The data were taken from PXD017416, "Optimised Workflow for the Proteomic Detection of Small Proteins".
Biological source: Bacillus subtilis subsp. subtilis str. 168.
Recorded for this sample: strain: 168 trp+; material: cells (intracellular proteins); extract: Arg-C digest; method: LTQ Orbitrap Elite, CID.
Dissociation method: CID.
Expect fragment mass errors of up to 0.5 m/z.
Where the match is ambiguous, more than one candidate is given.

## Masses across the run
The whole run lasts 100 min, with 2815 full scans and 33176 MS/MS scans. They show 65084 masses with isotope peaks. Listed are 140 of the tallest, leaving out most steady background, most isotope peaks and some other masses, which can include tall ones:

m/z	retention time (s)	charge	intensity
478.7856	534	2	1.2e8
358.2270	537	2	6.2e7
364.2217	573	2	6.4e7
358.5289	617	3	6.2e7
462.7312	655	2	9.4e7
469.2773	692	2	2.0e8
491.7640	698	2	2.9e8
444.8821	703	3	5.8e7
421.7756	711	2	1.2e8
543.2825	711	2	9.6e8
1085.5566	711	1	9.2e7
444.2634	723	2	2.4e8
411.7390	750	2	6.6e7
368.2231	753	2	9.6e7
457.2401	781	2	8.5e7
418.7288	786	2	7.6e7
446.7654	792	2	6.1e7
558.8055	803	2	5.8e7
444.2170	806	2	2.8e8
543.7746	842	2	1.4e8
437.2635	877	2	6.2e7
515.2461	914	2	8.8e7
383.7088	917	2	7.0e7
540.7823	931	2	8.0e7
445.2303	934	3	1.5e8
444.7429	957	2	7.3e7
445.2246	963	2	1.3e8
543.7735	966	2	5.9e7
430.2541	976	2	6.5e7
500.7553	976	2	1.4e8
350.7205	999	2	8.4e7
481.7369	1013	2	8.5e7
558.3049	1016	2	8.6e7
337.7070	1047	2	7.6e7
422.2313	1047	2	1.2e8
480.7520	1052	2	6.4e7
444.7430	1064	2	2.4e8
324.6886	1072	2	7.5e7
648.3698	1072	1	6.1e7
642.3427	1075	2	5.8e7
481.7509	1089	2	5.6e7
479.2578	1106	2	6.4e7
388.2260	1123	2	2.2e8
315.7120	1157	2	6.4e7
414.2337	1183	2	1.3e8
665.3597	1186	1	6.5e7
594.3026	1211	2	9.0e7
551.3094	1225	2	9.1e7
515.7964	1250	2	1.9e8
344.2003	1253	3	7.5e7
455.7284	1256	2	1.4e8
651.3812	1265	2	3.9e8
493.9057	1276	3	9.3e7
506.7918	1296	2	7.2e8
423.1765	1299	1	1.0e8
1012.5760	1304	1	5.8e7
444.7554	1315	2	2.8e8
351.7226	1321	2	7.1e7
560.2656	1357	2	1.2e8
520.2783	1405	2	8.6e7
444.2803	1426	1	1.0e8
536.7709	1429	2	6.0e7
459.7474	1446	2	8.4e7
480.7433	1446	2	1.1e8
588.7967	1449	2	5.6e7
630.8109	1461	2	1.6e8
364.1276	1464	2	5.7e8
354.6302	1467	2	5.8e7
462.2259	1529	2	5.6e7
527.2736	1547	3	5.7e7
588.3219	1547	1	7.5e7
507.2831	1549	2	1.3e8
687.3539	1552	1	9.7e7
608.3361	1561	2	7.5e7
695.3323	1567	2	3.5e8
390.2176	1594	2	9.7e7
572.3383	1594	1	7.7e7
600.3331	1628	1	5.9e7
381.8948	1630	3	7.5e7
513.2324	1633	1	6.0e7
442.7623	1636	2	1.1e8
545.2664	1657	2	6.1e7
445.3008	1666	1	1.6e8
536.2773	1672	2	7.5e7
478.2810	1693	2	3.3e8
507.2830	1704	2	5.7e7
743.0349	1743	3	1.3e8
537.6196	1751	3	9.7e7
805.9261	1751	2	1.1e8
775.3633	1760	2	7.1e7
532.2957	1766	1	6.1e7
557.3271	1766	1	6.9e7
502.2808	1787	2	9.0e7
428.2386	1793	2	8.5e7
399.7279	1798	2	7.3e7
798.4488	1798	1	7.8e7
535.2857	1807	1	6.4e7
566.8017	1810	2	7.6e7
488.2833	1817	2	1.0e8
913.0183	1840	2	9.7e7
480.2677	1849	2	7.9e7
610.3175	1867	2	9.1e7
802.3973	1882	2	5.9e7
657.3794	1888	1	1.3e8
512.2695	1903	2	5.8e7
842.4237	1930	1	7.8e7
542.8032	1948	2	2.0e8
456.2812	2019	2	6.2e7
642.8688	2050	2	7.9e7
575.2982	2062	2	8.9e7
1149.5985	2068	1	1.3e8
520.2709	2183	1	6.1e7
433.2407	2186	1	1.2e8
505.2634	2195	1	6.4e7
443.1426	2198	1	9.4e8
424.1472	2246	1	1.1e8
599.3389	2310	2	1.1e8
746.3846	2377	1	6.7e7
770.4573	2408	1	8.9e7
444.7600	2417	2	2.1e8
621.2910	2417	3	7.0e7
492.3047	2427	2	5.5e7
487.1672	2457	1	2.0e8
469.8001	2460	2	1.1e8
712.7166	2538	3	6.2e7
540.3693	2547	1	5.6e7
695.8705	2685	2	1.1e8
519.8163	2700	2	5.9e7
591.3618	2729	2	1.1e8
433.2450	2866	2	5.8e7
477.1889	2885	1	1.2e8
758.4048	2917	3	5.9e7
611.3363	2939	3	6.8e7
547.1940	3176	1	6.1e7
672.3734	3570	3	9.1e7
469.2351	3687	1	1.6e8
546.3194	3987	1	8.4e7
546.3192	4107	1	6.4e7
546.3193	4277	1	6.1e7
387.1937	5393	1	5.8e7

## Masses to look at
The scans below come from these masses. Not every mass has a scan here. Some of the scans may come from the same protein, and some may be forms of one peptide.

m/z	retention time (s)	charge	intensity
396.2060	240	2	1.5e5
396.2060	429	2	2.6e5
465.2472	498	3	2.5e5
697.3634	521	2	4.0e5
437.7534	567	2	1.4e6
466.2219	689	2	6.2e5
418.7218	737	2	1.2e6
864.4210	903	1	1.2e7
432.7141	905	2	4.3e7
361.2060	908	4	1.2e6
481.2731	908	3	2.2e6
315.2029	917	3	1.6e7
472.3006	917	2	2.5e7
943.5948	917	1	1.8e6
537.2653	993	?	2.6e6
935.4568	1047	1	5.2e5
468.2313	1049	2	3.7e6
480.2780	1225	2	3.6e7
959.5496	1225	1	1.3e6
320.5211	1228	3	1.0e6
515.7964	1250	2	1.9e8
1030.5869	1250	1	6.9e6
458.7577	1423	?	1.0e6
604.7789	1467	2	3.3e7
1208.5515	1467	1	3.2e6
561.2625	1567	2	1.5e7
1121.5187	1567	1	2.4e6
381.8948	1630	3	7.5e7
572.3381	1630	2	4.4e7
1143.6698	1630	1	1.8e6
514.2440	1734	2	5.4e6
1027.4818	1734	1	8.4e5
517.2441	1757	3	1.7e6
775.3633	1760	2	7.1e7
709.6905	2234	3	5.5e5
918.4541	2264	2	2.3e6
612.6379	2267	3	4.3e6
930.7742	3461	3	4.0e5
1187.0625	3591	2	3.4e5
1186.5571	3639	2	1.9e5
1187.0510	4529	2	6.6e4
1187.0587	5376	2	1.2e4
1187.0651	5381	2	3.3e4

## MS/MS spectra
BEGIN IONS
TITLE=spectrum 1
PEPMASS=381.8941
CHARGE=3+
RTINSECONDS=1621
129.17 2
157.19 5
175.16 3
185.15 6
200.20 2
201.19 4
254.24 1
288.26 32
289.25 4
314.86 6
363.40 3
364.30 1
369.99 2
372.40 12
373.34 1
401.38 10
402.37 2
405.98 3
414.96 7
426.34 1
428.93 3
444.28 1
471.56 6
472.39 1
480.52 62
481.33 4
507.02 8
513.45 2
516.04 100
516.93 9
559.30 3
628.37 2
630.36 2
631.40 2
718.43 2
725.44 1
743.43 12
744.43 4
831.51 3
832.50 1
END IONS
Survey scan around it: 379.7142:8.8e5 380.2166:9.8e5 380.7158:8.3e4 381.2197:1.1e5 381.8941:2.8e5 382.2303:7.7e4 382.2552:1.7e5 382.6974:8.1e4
Peptide call: LAKISDDIIR
Confidence in the match: high, 99%
Fragment ions: 175.16 y_1, 185.15 b_2, 201.19 y_3++, 288.26 y_2, 363.40 b_7-H2O++, 372.40 b_7++, 401.38 y_3, 402.37 y_3 isotope, 426.34 b_4, 428.93 b_8++, 480.52 y_8++, 507.02 y_9-H2O++, 513.45 b_5, 516.04 y_9++, 628.37 b_6, 631.40 y_5, 718.43 y_6, 743.43 b_7, 744.43 b_7 isotope, 831.51 y_7, 832.50 y_7 isotope

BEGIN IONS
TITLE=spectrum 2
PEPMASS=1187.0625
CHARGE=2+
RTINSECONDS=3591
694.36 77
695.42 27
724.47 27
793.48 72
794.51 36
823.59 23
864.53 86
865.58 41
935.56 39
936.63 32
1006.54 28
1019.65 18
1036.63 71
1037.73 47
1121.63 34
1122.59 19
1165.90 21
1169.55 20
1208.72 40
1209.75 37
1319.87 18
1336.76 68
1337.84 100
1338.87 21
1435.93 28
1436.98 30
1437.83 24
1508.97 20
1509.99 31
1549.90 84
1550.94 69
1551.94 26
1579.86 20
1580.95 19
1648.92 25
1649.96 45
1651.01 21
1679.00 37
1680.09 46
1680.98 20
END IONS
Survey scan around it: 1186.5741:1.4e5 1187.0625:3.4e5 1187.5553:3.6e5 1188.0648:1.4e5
Peptide call: DGFYQIVNVQSDAAAVQEFDR as its M+1 isotope
Confidence in the match: fairly high, 90%
Fragment ions: 694.36 y_5, 695.42 y_5 isotope, 724.47 b_6, 793.48 y_6, 794.51 y_6 isotope, 823.59 b_7, 864.53 y_7, 865.58 y_7 isotope, 935.56 y_8, 1006.54 y_9, 1019.65 b_9-NH3, 1036.63 b_9, 1037.73 b_9 isotope, 1121.63 y_10, 1122.59 y_10 isotope, 1208.72 y_11, 1209.75 y_11 isotope, 1336.76 y_12, 1435.93 y_13, 1436.98 y_13 isotope, 1508.97 b_14, 1549.90 y_14, 1550.94 y_14 isotope, 1579.86 b_15, 1580.95 b_15 isotope, 1648.92 y_15, 1679.00 b_16, 1680.09 b_16 isotope

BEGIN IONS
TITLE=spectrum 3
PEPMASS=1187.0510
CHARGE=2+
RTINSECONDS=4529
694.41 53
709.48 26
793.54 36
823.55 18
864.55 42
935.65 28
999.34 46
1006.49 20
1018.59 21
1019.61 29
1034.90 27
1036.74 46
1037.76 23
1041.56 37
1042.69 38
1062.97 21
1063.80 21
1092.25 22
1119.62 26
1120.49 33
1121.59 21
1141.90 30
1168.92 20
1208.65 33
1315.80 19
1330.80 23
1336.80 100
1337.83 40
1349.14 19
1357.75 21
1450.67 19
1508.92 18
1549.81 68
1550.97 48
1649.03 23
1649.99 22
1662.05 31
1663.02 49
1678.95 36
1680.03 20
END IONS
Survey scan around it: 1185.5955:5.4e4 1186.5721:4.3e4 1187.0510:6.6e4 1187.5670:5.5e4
Peptide call: DGFYQIVNVQSDAAAVQEFDR as its M+1 isotope
Confidence in the match: very low, 30%
Also possible: DGFYQIVNVQ(deam)SDAAAVQEFDR - very low, 10%
Fragment ions (best match): 694.41 y_5, 709.48 y_13-H2O++, 793.54 y_6, 823.55 b_7, 864.55 y_7, 935.65 y_8, 1006.49 y_9, 1018.59 b_9-H2O, 1019.61 b_9-NH3, 1036.74 b_9, 1037.76 b_9 isotope, 1208.65 y_11, 1336.80 y_12, 1337.83 y_12 isotope, 1508.92 b_14, 1549.81 y_14, 1550.97 y_14 isotope, 1649.03 y_15, 1649.99 y_15 isotope, 1678.95 b_16, 1680.03 b_16 isotope

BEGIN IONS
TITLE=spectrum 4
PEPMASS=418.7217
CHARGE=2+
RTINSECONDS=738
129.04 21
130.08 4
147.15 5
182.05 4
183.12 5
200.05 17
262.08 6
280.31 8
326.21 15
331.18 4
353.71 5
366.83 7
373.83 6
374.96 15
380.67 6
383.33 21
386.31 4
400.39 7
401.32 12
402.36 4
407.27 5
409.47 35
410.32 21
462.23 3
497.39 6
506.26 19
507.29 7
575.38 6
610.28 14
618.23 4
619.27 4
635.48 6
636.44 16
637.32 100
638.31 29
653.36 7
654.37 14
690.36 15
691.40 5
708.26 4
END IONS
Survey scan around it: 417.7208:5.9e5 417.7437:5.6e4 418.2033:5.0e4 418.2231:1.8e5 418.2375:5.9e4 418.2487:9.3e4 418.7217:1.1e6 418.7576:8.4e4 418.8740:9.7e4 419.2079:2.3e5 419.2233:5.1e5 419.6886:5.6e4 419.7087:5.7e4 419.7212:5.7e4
Peptide call: AKMMLDK
Confidence in the match: fairly high, 95%
Fragment ions: 129.04 y_1-H2O, 147.15 y_1, 182.05 b_2-H2O, 183.12 b_2-NH3, 200.05 b_2, 262.08 y_2, 331.18 b_3, 383.33 y_6++, 409.47 prec-H2O++, 462.23 b_4, 506.26 y_4, 507.29 y_4 isotope, 575.38 b_5, 619.27 y_5-H2O, 637.32 y_5, 638.31 y_5 isotope, 690.36 b_6, 691.40 b_6 isotope

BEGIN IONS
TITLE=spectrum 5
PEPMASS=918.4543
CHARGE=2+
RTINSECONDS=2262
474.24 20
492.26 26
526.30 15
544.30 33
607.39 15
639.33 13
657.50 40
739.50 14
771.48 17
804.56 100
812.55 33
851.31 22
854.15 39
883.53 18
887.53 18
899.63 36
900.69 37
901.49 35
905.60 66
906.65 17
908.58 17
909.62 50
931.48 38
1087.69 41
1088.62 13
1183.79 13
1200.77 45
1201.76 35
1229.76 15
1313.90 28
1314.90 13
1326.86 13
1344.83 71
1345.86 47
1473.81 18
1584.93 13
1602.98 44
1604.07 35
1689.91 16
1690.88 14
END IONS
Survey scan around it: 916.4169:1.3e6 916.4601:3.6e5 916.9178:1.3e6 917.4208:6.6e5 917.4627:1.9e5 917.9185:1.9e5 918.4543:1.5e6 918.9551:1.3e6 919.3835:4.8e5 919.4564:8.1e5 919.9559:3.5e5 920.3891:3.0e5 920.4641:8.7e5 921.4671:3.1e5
Peptide call: EVMYIIRPNIDEESK
Confidence in the match: high, 99%
Fragment ions: 474.24 y_4-H2O, 492.26 y_4, 544.30 y_9++, 607.39 y_5, 657.50 y_11++, 804.56 y_13++, 854.15 y_14++, 887.53 b_7-H2O, 905.60 b_7, 906.65 b_7 isotope, 909.62 prec-H2O++, 931.48 y_8, 1087.69 y_9, 1088.62 y_9 isotope, 1183.79 y_10-NH3, 1200.77 y_10, 1201.76 y_10 isotope, 1229.76 b_10, 1313.90 y_11, 1314.90 y_11 isotope, 1326.86 b_11-H2O, 1344.83 b_11, 1345.86 b_11 isotope, 1473.81 b_12, 1584.93 b_13-H2O, 1602.98 b_13, 1604.07 b_13 isotope, 1689.91 b_14, 1690.88 b_14 isotope

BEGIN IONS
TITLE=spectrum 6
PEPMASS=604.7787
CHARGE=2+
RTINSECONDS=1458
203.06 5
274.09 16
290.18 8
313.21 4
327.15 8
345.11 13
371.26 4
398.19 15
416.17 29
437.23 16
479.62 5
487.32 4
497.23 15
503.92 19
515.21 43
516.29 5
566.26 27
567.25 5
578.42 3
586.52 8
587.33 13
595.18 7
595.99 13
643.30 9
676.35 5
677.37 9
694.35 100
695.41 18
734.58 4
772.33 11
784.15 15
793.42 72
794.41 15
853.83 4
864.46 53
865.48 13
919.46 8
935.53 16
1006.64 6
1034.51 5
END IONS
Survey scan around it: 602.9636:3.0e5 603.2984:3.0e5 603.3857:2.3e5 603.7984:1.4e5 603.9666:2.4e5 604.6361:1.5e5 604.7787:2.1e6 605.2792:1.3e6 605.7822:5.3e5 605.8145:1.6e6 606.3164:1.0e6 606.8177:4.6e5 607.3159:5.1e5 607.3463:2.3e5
Peptide call: SDAAAVQEFDR
Confidence in the match: high, 99%
Fragment ions: 203.06 b_2, 274.09 b_3, 290.18 y_2, 327.15 b_4-H2O, 345.11 b_4, 398.19 b_5-H2O, 416.17 b_5, 437.23 y_3, 487.32 a_6, 497.23 b_6-H2O, 503.92 y_9++, 515.21 b_6, 516.29 b_6 isotope, 566.26 y_4, 567.25 y_4 isotope, 595.99 prec-H2O++, 643.30 b_7, 676.35 y_5-H2O, 677.37 y_5-NH3, 694.35 y_5, 695.41 y_5 isotope, 772.33 b_8, 793.42 y_6, 794.41 y_6 isotope, 864.46 y_7, 865.48 y_7 isotope, 919.46 b_9, 935.53 y_8, 1006.64 y_9, 1034.51 b_10

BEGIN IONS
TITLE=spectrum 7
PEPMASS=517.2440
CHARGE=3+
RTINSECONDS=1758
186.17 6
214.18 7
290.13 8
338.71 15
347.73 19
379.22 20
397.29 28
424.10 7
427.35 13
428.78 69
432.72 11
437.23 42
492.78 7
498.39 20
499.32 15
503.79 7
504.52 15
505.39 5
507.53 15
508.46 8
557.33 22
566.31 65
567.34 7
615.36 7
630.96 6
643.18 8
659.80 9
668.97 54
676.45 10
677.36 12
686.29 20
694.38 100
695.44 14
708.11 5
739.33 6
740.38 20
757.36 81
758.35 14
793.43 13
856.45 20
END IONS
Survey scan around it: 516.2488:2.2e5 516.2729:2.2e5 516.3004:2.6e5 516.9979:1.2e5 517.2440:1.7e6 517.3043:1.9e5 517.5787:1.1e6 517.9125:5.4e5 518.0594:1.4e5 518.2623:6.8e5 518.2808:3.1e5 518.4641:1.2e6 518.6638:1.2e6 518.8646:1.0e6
Compared with scan 6, this peptide measures about 341.17 Da heavier. The peaks in common include scan 6's y_2, y_3, y_4, y_5, y_6 and y_9++. Shifted by that mass: scan 6's b_3 to 615.36 (b_6 here), b_4 to 686.29 (b_7 here), b_5 to 757.36 (b_8 here), b_6 to 856.45 (b_9 here).
Peptide call: NVQSDAAAVQEFDR
Confidence in the match: high, 99%
Fragment ions: 186.17 a_2, 214.18 b_2, 290.13 y_2, 347.73 y_5++, 379.22 b_8++, 397.29 y_6++, 428.78 b_9++, 432.72 y_7++, 437.23 y_3, 492.78 b_10++, 503.79 y_9++, 557.33 b_11++, 566.31 y_4, 567.34 y_4 isotope, 615.36 b_6, 630.96 b_12++, 659.80 y_12-H2O++, 668.97 y_12++, 677.36 y_5-NH3, 686.29 b_7, 694.38 y_5, 695.44 y_5 isotope, 739.33 b_8-H2O, 740.38 b_8-NH3, 757.36 b_8, 758.35 b_8 isotope, 793.43 y_6, 856.45 b_9

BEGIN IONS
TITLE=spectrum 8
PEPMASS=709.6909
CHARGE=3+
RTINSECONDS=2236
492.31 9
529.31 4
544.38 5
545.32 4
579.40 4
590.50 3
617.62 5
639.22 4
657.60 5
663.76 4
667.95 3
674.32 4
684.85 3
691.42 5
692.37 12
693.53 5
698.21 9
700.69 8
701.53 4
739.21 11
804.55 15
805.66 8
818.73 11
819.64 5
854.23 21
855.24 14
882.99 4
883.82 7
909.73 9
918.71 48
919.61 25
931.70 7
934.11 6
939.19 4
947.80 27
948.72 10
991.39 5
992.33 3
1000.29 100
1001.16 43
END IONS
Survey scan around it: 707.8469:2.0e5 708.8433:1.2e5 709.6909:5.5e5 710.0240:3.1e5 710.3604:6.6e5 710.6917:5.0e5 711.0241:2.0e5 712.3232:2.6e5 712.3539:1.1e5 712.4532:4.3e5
Relative to scan 5, the neutral mass is about 291.16 Da heavier. The peaks in common include scan 5's y_4, y_9++, y_11++, y_13++ and y_14++.
Peptide call: KYEVMYIIRPNIDEESK
Confidence in the match: high, 99%
Fragment ions: 492.31 y_4, 544.38 y_9++, 657.60 y_11++, 739.21 y_12++, 804.55 y_13++, 818.73 b_13++, 854.23 y_14++, 882.99 b_14++, 918.71 y_15++, 947.80 b_15++, 1000.29 y_16++

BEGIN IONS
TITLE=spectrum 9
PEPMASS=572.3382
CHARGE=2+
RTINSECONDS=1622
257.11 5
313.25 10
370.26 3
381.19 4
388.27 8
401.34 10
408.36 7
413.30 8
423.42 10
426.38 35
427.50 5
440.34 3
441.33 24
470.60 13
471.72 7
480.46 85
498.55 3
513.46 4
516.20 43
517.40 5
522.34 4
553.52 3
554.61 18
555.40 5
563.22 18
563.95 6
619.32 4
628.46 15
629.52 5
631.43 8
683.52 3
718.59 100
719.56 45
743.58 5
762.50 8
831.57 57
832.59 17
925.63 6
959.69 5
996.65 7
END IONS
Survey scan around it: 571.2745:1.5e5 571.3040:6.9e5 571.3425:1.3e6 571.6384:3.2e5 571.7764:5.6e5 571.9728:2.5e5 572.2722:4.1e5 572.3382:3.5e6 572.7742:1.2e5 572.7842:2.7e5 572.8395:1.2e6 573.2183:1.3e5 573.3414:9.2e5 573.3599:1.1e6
The same neutral mass as scan 1, at another charge and at about the same time. Recurring here: that scan's b_5, b_6, b_7, y_3, y_5, y_6, y_7 and y_8++.
Peptide call: LAKISDDIIR
Confidence in the match: high, 99%
Fragment ions: 313.25 b_3, 401.34 y_3, 408.36 b_4-H2O, 426.38 b_4, 427.50 b_4 isotope, 480.46 y_8++, 513.46 b_5, 516.20 y_9++ or y_4, 563.22 prec-H2O++, 628.46 b_6, 629.52 b_6 isotope, 631.43 y_5, 718.59 y_6, 719.56 y_6 isotope, 743.58 b_7, 831.57 y_7, 832.59 y_7 isotope, 959.69 y_8

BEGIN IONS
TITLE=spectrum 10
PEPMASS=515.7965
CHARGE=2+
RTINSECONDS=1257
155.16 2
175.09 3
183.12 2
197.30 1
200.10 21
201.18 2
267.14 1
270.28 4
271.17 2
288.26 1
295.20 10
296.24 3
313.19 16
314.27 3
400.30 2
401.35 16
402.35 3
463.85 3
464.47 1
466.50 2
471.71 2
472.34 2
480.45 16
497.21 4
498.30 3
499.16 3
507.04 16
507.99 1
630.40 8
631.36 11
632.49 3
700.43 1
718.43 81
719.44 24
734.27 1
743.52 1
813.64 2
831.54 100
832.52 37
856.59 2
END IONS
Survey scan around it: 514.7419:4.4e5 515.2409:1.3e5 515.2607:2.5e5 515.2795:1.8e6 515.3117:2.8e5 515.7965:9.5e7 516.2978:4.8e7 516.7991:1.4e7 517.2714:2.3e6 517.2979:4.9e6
Compared with scan 1, this peptide measures about 113.08 Da lighter. Shared peaks include scan 1's y_1, y_2, y_3, y_5, y_6, y_7 and y_8++. Shifted by that mass: that scan's b_4 to 313.19 (b_3 here), b_5 to 400.30 (b_4 here), b_7 to 630.40 (b_6 here).
Peptide call: AKISDDIIR
Confidence in the match: high, 99%
Fragment ions: 175.09 y_1, 183.12 b_2-NH3, 200.10 b_2, 270.28 y_2-H2O, 288.26 y_2, 295.20 b_3-H2O, 313.19 b_3, 400.30 b_4, 401.35 y_3, 402.35 y_3 isotope, 480.45 y_8++, 497.21 b_5-H2O, 507.04 prec-H2O++, 630.40 b_6, 631.36 y_5, 632.49 y_5 isotope, 700.43 y_6-H2O, 718.43 y_6, 719.44 y_6 isotope, 831.54 y_7, 832.52 y_7 isotope, 856.59 b_8

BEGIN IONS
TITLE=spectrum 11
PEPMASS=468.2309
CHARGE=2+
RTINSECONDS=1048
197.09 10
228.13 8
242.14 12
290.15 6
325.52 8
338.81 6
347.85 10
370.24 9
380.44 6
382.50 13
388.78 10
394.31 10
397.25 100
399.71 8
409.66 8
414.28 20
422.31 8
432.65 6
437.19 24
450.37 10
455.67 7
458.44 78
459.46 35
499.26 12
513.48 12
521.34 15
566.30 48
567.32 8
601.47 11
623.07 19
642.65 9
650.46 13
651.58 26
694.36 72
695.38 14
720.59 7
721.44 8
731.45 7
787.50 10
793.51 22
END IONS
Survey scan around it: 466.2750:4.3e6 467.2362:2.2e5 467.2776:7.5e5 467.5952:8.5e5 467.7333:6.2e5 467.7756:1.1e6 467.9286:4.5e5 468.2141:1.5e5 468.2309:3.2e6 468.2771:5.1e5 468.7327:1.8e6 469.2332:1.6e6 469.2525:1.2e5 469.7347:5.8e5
Relative to scan 6, this peptide measures about 273.10 Da lighter. Recurring here: scan 6's y_2, y_3, y_4, y_5 and y_6. Moved by the same mass: that scan's b_6 to 242.14 (b_3 here), b_7 to 370.24 (b_4 here), b_8 to 499.26 (b_5 here).
Peptide call: AAVQEFDR
Confidence in the match: high, 99%
Fragment ions: 242.14 b_3, 290.15 y_2, 338.81 y_5-H2O++, 347.85 y_5++, 370.24 b_4, 397.25 y_6++, 432.65 y_7++, 437.19 y_3, 499.26 b_5, 566.30 y_4, 567.32 y_4 isotope, 694.36 y_5, 695.38 y_5 isotope, 793.51 y_6

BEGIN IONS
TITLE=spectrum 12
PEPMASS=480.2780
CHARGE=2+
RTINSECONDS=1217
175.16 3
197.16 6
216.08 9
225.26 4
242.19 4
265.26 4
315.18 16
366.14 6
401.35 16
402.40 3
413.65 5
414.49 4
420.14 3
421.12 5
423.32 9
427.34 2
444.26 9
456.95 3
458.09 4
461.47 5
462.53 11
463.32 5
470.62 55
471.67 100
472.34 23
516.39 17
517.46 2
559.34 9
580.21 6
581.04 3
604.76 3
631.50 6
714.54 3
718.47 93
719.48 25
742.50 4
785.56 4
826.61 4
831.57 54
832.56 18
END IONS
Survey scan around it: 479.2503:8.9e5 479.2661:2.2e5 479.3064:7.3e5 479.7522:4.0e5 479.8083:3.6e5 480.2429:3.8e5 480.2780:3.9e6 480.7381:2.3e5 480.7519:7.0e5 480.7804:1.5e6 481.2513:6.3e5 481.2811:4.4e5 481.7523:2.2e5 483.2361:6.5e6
Compared with scan 10, the neutral mass is about 71.04 Da lighter. The peaks in common include scan 10's y_1, y_3, y_5, y_6 and y_7. Shifted by that mass: that scan's b_3 to 242.19 (b_2 here), b_6 to 559.34 (b_5 here), b_8 to 785.56 (b_7 here).
Peptide call: KISDDIIR
Confidence in the match: high, 99%
Fragment ions: 175.16 y_1, 225.26 b_2-NH3, 242.19 b_2, 401.35 y_3, 402.40 y_3 isotope, 427.34 b_4-NH3, 444.26 b_4, 471.67 prec-H2O++, 516.39 y_4, 517.46 y_4 isotope, 559.34 b_5, 631.50 y_5, 718.47 y_6, 719.48 y_6 isotope, 785.56 b_7, 831.57 y_7, 832.56 y_7 isotope

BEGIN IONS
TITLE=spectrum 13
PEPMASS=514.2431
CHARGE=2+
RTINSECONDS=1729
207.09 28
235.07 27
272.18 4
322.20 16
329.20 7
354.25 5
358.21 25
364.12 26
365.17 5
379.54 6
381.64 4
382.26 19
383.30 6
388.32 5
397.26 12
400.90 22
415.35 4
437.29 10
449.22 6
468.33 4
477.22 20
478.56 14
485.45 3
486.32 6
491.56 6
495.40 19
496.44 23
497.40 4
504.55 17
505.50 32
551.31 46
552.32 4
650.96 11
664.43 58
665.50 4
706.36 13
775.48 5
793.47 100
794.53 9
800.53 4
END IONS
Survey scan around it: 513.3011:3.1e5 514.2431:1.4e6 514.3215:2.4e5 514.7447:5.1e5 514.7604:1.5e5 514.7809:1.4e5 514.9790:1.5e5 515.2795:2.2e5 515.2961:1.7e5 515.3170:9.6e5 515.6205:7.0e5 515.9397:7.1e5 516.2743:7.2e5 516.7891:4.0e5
Peptide call: AYEINDFR
Confidence in the match: high, 99%
Fragment ions: 207.09 a_2, 235.07 b_2, 322.20 y_2, 364.12 b_3, 365.17 b_3 isotope, 397.26 y_6++, 437.29 y_3, 477.22 b_4, 505.50 prec-H2O++, 551.31 y_4, 552.32 y_4 isotope, 664.43 y_5, 665.50 y_5 isotope, 706.36 b_6, 775.48 y_6-H2O, 793.47 y_6, 794.53 y_6 isotope

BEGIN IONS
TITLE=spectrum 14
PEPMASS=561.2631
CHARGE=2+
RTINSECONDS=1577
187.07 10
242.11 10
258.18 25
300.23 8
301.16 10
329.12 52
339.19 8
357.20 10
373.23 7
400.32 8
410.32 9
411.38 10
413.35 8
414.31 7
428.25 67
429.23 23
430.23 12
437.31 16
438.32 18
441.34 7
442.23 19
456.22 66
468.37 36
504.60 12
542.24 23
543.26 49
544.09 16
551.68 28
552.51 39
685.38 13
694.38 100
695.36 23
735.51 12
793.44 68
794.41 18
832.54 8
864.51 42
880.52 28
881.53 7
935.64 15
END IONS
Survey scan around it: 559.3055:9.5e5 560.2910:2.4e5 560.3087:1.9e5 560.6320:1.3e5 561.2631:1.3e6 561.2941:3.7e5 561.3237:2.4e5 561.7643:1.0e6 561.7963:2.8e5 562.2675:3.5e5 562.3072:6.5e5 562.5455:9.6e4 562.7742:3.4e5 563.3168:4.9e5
Against scan 6, the neutral mass is about 87.03 Da lighter. The peaks in common include that scan's y_3, y_5, y_6, y_7 and y_8. Moved by the same mass: scan 6's b_3 to 187.07 (b_2 here), b_4 to 258.18 (b_3 here), b_5 to 329.12 (b_4 here), b_6 to 428.25 (b_5 here), b_8 to 685.38 (b_7 here).
Peptide call: DAAAVQEFDR
Confidence in the match: high, 99%
Fragment ions: 187.07 b_2, 258.18 b_3, 301.16 a_4, 329.12 b_4, 400.32 a_5, 410.32 b_5-H2O, 428.25 b_5, 429.23 b_5 isotope, 437.31 y_3, 468.37 y_8++, 552.51 prec-H2O++, 685.38 b_7, 694.38 y_5, 695.36 y_5 isotope, 793.44 y_6, 794.41 y_6 isotope, 832.54 b_8, 864.51 y_7, 935.64 y_8

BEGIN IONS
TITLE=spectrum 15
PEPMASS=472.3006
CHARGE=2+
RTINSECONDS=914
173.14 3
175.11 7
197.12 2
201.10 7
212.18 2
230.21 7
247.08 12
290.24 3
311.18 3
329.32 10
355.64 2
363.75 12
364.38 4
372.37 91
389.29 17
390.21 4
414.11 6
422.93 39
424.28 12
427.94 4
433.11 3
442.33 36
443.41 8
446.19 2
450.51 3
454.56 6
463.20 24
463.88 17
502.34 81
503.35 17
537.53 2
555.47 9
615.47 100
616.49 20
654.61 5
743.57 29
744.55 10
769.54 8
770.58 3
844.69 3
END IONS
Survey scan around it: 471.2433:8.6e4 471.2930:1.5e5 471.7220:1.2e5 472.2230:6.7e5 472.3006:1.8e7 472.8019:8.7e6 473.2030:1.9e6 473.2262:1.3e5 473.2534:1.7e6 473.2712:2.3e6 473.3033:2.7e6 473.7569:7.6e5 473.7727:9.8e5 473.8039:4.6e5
Peptide call: VTKIIVDR
Confidence in the match: high, 99%
Fragment ions: 173.14 a_2, 175.11 y_1, 201.10 b_2, 290.24 y_2, 311.18 b_3-H2O, 329.32 b_3, 372.37 y_6++, 389.29 y_3, 390.21 y_3 isotope, 422.93 y_7++, 424.28 b_4-H2O, 442.33 b_4, 443.41 b_4 isotope, 463.20 prec-H2O++, 502.34 y_4, 503.35 y_4 isotope, 537.53 b_5-H2O, 555.47 b_5, 615.47 y_5, 616.49 y_5 isotope, 654.61 b_6, 743.57 y_6, 744.55 y_6 isotope, 769.54 b_7, 770.58 b_7 isotope, 844.69 y_7

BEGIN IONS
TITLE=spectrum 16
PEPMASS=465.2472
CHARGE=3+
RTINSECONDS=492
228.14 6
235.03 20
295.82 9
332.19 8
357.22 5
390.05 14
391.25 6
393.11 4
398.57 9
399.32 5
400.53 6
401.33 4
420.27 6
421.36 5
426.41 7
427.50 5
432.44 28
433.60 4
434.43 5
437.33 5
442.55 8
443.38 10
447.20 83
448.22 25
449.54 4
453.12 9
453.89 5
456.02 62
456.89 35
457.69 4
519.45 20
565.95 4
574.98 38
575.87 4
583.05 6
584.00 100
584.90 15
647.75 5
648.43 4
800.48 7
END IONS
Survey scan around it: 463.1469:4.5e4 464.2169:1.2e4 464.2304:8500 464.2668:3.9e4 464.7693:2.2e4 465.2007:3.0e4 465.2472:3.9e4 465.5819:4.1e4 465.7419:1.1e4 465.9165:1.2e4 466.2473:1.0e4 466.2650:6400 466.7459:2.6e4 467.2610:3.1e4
Peptide call: VKEGSTSDTVSKR
Confidence in the match: high, 99%
Fragment ions: 228.14 b_2, 295.82 y_5++, 357.22 b_3, 390.05 y_3, 432.44 y_12+++, 447.20 y_8++, 453.12 b_9++, 519.45 y_10++, 574.98 y_11-H2O++, 584.00 y_11++, 647.75 y_12++

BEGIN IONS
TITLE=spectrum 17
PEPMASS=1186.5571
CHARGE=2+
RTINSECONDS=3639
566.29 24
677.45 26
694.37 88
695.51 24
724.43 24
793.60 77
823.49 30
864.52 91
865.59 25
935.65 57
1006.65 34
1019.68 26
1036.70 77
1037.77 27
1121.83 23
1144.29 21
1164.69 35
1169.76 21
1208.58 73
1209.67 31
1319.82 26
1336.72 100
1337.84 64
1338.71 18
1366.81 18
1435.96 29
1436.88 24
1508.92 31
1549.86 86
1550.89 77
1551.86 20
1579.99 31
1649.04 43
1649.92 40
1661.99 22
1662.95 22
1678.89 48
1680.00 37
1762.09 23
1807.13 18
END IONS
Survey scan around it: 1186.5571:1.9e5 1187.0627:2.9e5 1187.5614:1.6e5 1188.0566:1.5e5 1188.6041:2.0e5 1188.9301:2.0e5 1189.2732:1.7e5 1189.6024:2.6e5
Relative to scan 7, this peptide measures about 822.39 Da heavier. Recurring here: that scan's y_4, y_5 and y_6. Moved by the same mass: scan 7's b_2 to 1036.70 (b_9 here), b_7 to 1508.92 (b_14 here), b_8 to 1579.99 (b_15 here), b_9 to 1678.89 (b_16 here).
Peptide call: DGFYQIVNVQSDAAAVQEFDR
Confidence in the match: high, 99%
Fragment ions: 566.29 y_4, 677.45 y_5-NH3, 694.37 y_5, 695.51 y_5 isotope, 724.43 b_6, 793.60 y_6, 823.49 b_7, 864.52 y_7, 865.59 y_7 isotope, 935.65 y_8, 1006.65 y_9, 1019.68 b_9-NH3, 1036.70 b_9, 1037.77 b_9 isotope, 1121.83 y_10, 1164.69 b_10, 1208.58 y_11, 1209.67 y_11 isotope, 1319.82 y_12-NH3, 1336.72 y_12, 1337.84 y_12 isotope, 1366.81 b_12, 1435.96 y_13, 1436.88 y_13 isotope, 1508.92 b_14, 1549.86 y_14, 1550.89 y_14 isotope, 1579.99 b_15, 1649.04 y_15, 1649.92 y_15 isotope, 1661.99 b_16-NH3, 1662.95 b_16-NH3 isotope, 1678.89 b_16, 1680.00 b_16 isotope, 1762.09 y_16, 1807.13 b_17

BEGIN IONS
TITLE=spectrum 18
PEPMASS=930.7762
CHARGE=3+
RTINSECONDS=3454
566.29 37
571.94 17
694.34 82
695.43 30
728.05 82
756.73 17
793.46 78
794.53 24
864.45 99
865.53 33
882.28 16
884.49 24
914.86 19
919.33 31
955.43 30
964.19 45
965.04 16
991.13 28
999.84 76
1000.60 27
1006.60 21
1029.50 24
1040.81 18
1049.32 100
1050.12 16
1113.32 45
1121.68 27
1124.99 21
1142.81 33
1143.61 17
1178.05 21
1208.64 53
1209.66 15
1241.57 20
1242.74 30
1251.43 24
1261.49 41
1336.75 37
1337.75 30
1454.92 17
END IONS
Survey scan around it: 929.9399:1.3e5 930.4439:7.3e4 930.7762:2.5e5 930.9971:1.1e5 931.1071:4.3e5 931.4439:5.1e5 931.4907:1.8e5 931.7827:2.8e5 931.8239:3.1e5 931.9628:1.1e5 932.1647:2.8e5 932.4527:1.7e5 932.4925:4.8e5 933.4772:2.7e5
Relative to scan 17, this peptide measures about 418.21 Da heavier. Shared peaks include that scan's y_4, y_5, y_6, y_7, y_9, y_10, y_11 and y_12. Moved by the same mass: scan 17's b_7 to 1241.57 (b_10 here), b_9 to 1454.92 (b_12 here).
Peptide call: DFRDGFYQIVNVQSDAAAVQEFDR
Confidence in the match: high, 99%
Fragment ions: 566.29 y_4, 571.94 b_9++, 694.34 y_5, 695.43 y_5 isotope, 728.05 b_12++, 793.46 y_6, 794.53 y_6 isotope, 864.45 y_7, 865.53 y_7 isotope, 964.19 b_17++, 999.84 b_18++, 1006.60 y_9, 1029.50 b_8, 1049.32 b_19++, 1113.32 b_20++, 1121.68 y_10, 1208.64 y_11, 1209.66 y_11 isotope, 1241.57 b_10, 1251.43 b_22++, 1336.75 y_12, 1337.75 y_12 isotope, 1454.92 b_12

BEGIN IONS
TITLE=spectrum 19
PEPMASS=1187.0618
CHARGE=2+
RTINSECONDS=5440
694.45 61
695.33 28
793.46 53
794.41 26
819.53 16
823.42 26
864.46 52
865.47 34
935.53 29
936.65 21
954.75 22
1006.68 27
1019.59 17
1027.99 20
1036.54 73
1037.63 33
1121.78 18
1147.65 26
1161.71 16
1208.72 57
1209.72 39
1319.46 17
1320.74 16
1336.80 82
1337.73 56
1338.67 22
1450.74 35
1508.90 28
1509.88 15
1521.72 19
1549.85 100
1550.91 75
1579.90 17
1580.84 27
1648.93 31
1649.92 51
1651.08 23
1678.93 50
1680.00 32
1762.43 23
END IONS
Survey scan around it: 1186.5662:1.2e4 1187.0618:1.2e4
Peptide call: DGFYQIVNVQSDAAAVQEFDR as its M+1 isotope
Confidence in the match: medium, 80%
Also possible: DGFYQIVNVQ(deam)SDAAAVQEFDR - very low, 5%
Fragment ions (best match): 694.45 y_5, 695.33 y_5 isotope, 793.46 y_6, 794.41 y_6 isotope, 823.42 b_7, 864.46 y_7, 865.47 y_7 isotope, 935.53 y_8, 936.65 y_8 isotope, 1006.68 y_9, 1019.59 b_9-NH3, 1036.54 b_9, 1037.63 b_9 isotope, 1121.78 y_10, 1147.65 b_10-NH3, 1208.72 y_11, 1209.72 y_11 isotope, 1336.80 y_12, 1337.73 y_12 isotope, 1508.90 b_14, 1509.88 b_14 isotope, 1549.85 y_14, 1550.91 y_14 isotope, 1579.90 b_15, 1648.93 y_15, 1678.93 b_16, 1680.00 b_16 isotope

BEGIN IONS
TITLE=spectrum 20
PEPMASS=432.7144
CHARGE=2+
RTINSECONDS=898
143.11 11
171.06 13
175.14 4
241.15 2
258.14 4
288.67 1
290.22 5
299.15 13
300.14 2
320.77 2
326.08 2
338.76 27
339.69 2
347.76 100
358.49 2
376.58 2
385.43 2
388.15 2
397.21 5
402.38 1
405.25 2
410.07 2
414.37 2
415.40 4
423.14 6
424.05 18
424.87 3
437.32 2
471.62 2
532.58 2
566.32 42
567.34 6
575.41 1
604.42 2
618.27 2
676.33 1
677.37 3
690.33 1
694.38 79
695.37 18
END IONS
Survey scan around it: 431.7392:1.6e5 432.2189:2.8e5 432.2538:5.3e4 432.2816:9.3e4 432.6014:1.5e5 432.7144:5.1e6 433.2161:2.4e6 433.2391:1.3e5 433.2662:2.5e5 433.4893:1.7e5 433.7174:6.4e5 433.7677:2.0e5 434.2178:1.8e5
Compared with scan 11, this peptide measures about 71.03 Da lighter. The peaks in common include scan 11's y_2, y_3, y_4, y_5, y_5++ and y_6++. Shifted by that mass: that scan's b_3 to 171.06 (b_2 here), b_4 to 299.15 (b_3 here).
Peptide call: AVQEFDR
Confidence in the match: high, 99%
Fragment ions: 143.11 a_2, 171.06 b_2, 175.14 y_1, 290.22 y_2, 299.15 b_3, 338.76 y_5-H2O++, 347.76 y_5++, 397.21 y_6++, 424.05 prec-H2O++, 437.32 y_3, 566.32 y_4, 567.34 y_4 isotope, 677.37 y_5-NH3, 694.38 y_5, 695.37 y_5 isotope

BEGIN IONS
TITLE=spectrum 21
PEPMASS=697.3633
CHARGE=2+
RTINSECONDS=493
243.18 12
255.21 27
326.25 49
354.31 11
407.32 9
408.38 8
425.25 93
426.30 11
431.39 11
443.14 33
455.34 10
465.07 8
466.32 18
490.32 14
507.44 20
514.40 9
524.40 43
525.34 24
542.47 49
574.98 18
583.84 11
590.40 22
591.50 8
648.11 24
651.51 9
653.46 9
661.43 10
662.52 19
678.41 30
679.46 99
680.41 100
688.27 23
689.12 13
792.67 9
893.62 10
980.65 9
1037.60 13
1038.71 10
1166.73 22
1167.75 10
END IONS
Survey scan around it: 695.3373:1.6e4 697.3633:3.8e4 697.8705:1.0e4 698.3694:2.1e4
Peptide call: VKEGSTSDTVSKR
Confidence in the match: fairly high, 90%
Fragment ions: 574.98 y_11-H2O++, 583.84 y_11++, 590.40 y_5, 591.50 y_5 isotope, 648.11 y_12++, 661.43 a_7, 792.67 y_7, 893.62 y_8, 980.65 y_9, 1037.60 y_10, 1038.71 y_10 isotope, 1166.73 y_11, 1167.75 y_11 isotope

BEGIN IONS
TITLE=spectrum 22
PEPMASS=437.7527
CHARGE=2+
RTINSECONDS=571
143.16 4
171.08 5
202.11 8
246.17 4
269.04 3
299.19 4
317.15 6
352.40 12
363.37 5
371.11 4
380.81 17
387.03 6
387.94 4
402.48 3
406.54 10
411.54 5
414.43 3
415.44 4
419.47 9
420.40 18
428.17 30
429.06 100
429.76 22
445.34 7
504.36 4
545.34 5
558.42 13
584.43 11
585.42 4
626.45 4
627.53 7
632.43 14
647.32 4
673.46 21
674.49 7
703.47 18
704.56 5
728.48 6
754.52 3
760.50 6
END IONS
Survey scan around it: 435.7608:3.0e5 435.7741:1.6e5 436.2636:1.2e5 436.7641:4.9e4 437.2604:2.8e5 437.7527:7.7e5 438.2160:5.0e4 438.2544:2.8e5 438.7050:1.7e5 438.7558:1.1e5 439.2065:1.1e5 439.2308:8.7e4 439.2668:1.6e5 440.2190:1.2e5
Peptide call: NSDLAKVK
Confidence in the match: high, 99%
Fragment ions: 202.11 b_2, 246.17 y_2, 299.19 b_3-H2O, 317.15 b_3, 380.81 y_7++, 429.06 prec-H2O++, 445.34 y_4, 558.42 y_5, 673.46 y_6, 674.49 y_6 isotope, 728.48 b_7, 760.50 y_7

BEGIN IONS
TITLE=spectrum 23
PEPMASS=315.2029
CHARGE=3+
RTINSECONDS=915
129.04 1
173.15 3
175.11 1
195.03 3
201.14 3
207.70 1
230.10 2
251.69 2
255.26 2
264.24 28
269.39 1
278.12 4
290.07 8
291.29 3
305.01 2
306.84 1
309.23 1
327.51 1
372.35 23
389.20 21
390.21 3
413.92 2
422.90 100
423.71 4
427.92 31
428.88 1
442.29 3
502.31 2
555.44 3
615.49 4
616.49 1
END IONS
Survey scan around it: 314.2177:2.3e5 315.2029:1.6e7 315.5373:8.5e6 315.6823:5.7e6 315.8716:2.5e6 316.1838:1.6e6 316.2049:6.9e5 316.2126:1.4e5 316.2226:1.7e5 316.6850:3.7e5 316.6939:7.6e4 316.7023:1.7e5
Same neutral mass as scan 15, at another charge and at about the same time. Shared peaks include that scan's b_4, b_5, y_2, y_3, y_4, y_5, y_6++ and y_7++.
Peptide call: VTKIIVDR
Confidence in the match: high, 99%
Fragment ions: 173.15 a_2, 195.03 y_3++, 201.14 b_2, 251.69 y_4++, 278.12 b_5++, 290.07 y_2, 372.35 y_6++, 389.20 y_3, 390.21 y_3 isotope, 413.92 y_7-H2O++, 422.90 y_7++, 442.29 b_4, 502.31 y_4, 555.44 b_5, 615.49 y_5, 616.49 y_5 isotope

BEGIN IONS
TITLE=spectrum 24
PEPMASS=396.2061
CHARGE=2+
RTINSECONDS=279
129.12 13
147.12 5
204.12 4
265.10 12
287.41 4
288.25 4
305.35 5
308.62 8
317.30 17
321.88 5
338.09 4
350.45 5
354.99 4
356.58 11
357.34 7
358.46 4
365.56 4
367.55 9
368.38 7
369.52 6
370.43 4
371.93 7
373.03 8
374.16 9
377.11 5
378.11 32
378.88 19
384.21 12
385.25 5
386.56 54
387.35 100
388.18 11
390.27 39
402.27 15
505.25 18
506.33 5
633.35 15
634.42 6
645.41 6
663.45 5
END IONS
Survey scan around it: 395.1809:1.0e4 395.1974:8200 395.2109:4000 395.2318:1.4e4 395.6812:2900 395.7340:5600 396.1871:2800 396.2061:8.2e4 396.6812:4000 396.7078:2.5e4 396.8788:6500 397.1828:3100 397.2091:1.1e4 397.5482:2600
Peptide call: GTKDWGK
Confidence in the match: high, 99%
Fragment ions: 129.12 y_1-H2O, 147.12 y_1, 204.12 y_2, 317.30 y_5++, 384.21 b_4-H2O, 387.35 prec-H2O++, 390.27 y_3, 402.27 b_4, 505.25 y_4, 506.33 y_4 isotope, 633.35 y_5, 634.42 y_5 isotope, 645.41 b_6

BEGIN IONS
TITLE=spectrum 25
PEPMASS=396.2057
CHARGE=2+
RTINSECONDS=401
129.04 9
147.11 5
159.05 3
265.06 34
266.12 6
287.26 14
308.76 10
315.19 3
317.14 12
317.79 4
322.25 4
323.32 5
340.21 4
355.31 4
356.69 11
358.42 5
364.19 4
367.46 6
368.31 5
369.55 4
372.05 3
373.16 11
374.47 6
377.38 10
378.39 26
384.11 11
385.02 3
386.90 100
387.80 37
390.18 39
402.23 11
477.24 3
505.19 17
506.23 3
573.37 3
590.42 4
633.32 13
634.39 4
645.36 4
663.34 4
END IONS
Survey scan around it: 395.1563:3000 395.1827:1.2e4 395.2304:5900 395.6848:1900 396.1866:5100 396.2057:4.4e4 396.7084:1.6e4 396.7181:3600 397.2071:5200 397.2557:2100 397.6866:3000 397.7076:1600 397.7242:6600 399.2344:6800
The same precursor as scan 24, but 2 min later. Recurring here: scan 24's b_4, b_6, y_1, y_3, y_4, y_5 and y_5++.
Peptide call: GTKDWGK
Confidence in the match: high, 98%
Fragment ions: 129.04 y_1-H2O, 147.11 y_1, 287.26 b_3, 317.14 y_5++, 373.16 y_3-NH3, 384.11 b_4-H2O, 385.02 b_4-H2O isotope, 386.90 prec-H2O++, 390.18 y_3, 402.23 b_4, 505.19 y_4, 506.23 y_4 isotope, 633.32 y_5, 634.39 y_5 isotope, 645.36 b_6

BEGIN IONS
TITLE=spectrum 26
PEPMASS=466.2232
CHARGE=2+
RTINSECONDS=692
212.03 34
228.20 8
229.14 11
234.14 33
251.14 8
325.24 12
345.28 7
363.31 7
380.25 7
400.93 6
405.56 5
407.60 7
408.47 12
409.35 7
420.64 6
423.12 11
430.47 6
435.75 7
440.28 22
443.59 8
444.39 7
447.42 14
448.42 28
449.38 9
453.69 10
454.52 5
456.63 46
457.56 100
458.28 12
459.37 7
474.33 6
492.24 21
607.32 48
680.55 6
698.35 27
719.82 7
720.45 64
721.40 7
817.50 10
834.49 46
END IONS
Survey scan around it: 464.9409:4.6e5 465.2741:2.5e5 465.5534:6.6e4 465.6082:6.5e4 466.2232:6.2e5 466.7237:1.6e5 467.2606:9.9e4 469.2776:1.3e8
Compared with scan 5, this peptide measures about 904.46 Da lighter. The peaks in common include scan 5's y_4 and y_5. Moved by the same mass: that scan's b_10 to 325.24 (b_3 here), b_11 to 440.28 (b_4 here), b_13 to 698.35 (b_6 here).
Peptide call: PNIDEESK
Confidence in the match: high, 99%
Fragment ions: 212.03 b_2, 234.14 y_2, 325.24 b_3, 345.28 y_3-H2O, 363.31 y_3, 440.28 b_4, 457.56 prec-H2O++, 474.33 y_4-H2O, 492.24 y_4, 607.32 y_5, 698.35 b_6, 720.45 y_6, 721.40 y_6 isotope, 817.50 y_7-NH3, 834.49 y_7

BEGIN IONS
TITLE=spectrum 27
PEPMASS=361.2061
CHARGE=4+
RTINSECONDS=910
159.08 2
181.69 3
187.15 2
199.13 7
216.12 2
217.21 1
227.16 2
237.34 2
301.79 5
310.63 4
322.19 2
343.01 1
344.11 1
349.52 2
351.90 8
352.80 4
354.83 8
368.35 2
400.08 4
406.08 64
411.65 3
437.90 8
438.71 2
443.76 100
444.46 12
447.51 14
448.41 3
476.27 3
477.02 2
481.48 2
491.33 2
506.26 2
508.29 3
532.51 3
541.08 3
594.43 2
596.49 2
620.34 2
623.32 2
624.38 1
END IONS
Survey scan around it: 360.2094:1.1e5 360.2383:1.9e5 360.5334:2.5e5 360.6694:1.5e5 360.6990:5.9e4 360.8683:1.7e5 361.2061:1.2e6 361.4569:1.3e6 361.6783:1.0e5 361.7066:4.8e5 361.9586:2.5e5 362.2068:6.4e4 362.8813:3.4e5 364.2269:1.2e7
Peptide call: IIRPNIDEESKK
Confidence in the match: high, 99%
Fragment ions: 181.69 y_3++, 199.13 a_2, 227.16 b_2, 310.63 y_5++, 406.08 y_10+++, 411.65 b_7++, 437.90 y_11-H2O+++ or y_11-NH3+++, 443.76 y_11+++, 476.27 b_8++, 541.08 b_9++

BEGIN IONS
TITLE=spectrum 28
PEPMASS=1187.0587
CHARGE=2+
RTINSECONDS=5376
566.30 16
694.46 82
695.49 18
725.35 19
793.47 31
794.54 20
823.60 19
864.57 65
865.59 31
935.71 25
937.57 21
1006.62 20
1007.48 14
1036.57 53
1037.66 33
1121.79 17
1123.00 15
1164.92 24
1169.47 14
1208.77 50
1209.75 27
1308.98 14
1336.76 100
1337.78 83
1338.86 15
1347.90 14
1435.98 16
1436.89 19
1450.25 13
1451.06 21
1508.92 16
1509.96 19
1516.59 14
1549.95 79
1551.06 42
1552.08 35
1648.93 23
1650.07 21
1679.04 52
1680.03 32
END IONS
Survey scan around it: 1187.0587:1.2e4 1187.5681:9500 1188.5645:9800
Peptide call: DGFYQIVNVQSDAAAVQEFDR as its M+1 isotope
Confidence in the match: medium, 65%
Also possible: DGFYQIVNVQ(deam)SDAAAVQEFDR - very low, 15%; DGFYQ(deam)IVNVQSDAAAVQEFDR - very low, 10%
Fragment ions (best match): 566.30 y_4, 694.46 y_5, 695.49 y_5 isotope, 793.47 y_6, 794.54 y_6 isotope, 823.60 b_7, 864.57 y_7, 865.59 y_7 isotope, 935.71 y_8, 937.57 b_8, 1006.62 y_9, 1007.48 y_9 isotope, 1036.57 b_9, 1037.66 b_9 isotope, 1121.79 y_10, 1208.77 y_11, 1209.75 y_11 isotope, 1336.76 y_12, 1337.78 y_12 isotope, 1435.98 y_13, 1508.92 b_14, 1509.96 b_14 isotope, 1549.95 y_14, 1551.06 y_14 isotope, 1648.93 y_15, 1650.07 y_15 isotope, 1679.04 b_16, 1680.03 b_16 isotope

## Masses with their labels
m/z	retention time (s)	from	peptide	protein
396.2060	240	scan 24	GTKDWGK	rpsF
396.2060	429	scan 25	GTKDWGK	rpsF
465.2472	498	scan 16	VKEGSTSDTVSKR	swrC
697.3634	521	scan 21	VKEGSTSDTVSKR	swrC
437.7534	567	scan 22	NSDLAKVK	ydjF
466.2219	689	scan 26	PNIDEESK	rpsF
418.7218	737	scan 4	AKMMLDK	ydjF
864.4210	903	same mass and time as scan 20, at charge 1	AVQEFDR	rpsF
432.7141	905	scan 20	AVQEFDR	rpsF
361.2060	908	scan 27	IIRPNIDEESKK	rpsF
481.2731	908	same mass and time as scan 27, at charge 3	IIRPNIDEESKK	rpsF
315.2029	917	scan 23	VTKIIVDR	acpA
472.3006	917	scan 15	VTKIIVDR	acpA
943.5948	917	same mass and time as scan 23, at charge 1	VTKIIVDR	acpA
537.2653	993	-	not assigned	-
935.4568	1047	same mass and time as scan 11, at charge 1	AAVQEFDR	rpsF
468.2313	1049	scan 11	AAVQEFDR	rpsF
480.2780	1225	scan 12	KISDDIIR	rpsF
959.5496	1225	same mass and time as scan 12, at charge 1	KISDDIIR	rpsF
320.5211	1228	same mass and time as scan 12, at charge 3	KISDDIIR	rpsF
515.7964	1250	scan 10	AKISDDIIR	rpsF
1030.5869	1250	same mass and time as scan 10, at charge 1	AKISDDIIR	rpsF
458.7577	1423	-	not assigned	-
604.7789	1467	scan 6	SDAAAVQEFDR	rpsF
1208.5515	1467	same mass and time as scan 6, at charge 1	SDAAAVQEFDR	rpsF
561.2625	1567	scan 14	DAAAVQEFDR	rpsF
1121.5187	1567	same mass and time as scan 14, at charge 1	DAAAVQEFDR	rpsF
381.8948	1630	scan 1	LAKISDDIIR	rpsF
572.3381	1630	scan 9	LAKISDDIIR	rpsF
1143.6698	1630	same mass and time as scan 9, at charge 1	LAKISDDIIR	rpsF
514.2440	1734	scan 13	AYEINDFR	rpsF
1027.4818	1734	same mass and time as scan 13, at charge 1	AYEINDFR	rpsF
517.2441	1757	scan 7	NVQSDAAAVQEFDR	rpsF
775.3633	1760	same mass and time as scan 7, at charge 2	NVQSDAAAVQEFDR	rpsF
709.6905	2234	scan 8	KYEVMYIIRPNIDEESK	rpsF
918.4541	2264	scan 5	EVMYIIRPNIDEESK	rpsF
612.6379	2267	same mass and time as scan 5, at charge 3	EVMYIIRPNIDEESK	rpsF
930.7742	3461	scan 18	DFRDGFYQIVNVQSDAAAVQEFDR	rpsF
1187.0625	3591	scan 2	DGFYQIVNVQSDAAAVQEFDR as its M+1 isotope	rpsF
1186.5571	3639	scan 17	DGFYQIVNVQSDAAAVQEFDR	rpsF
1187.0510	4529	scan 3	DGFYQIVNVQSDAAAVQEFDR as its M+1 isotope (only a guess)	rpsF, if the peptide is right
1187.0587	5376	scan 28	DGFYQIVNVQSDAAAVQEFDR as its M+1 isotope (modification uncertain)	rpsF
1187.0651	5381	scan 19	DGFYQIVNVQSDAAAVQEFDR as its M+1 isotope (modification uncertain)	rpsF

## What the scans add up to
- Scans 1, 2, 5, 6, 7, 8, 9, 10, 11, 12, 13, 14, 17, 18, 19, 20, 24, 25, 26, 27 and 28: 16 peptides of Small ribosomal subunit protein bS6 (rpsF, P21468). These scans cover residues 3-20, 39-45 and 49-87 of its 95 residues. Scan 3 may belong here too.
- Scans 4 and 22: 2 peptides of Phage shock protein A homolog (ydjF, P54617). These scans cover residues 37-44 and 221-227 of its 227 residues.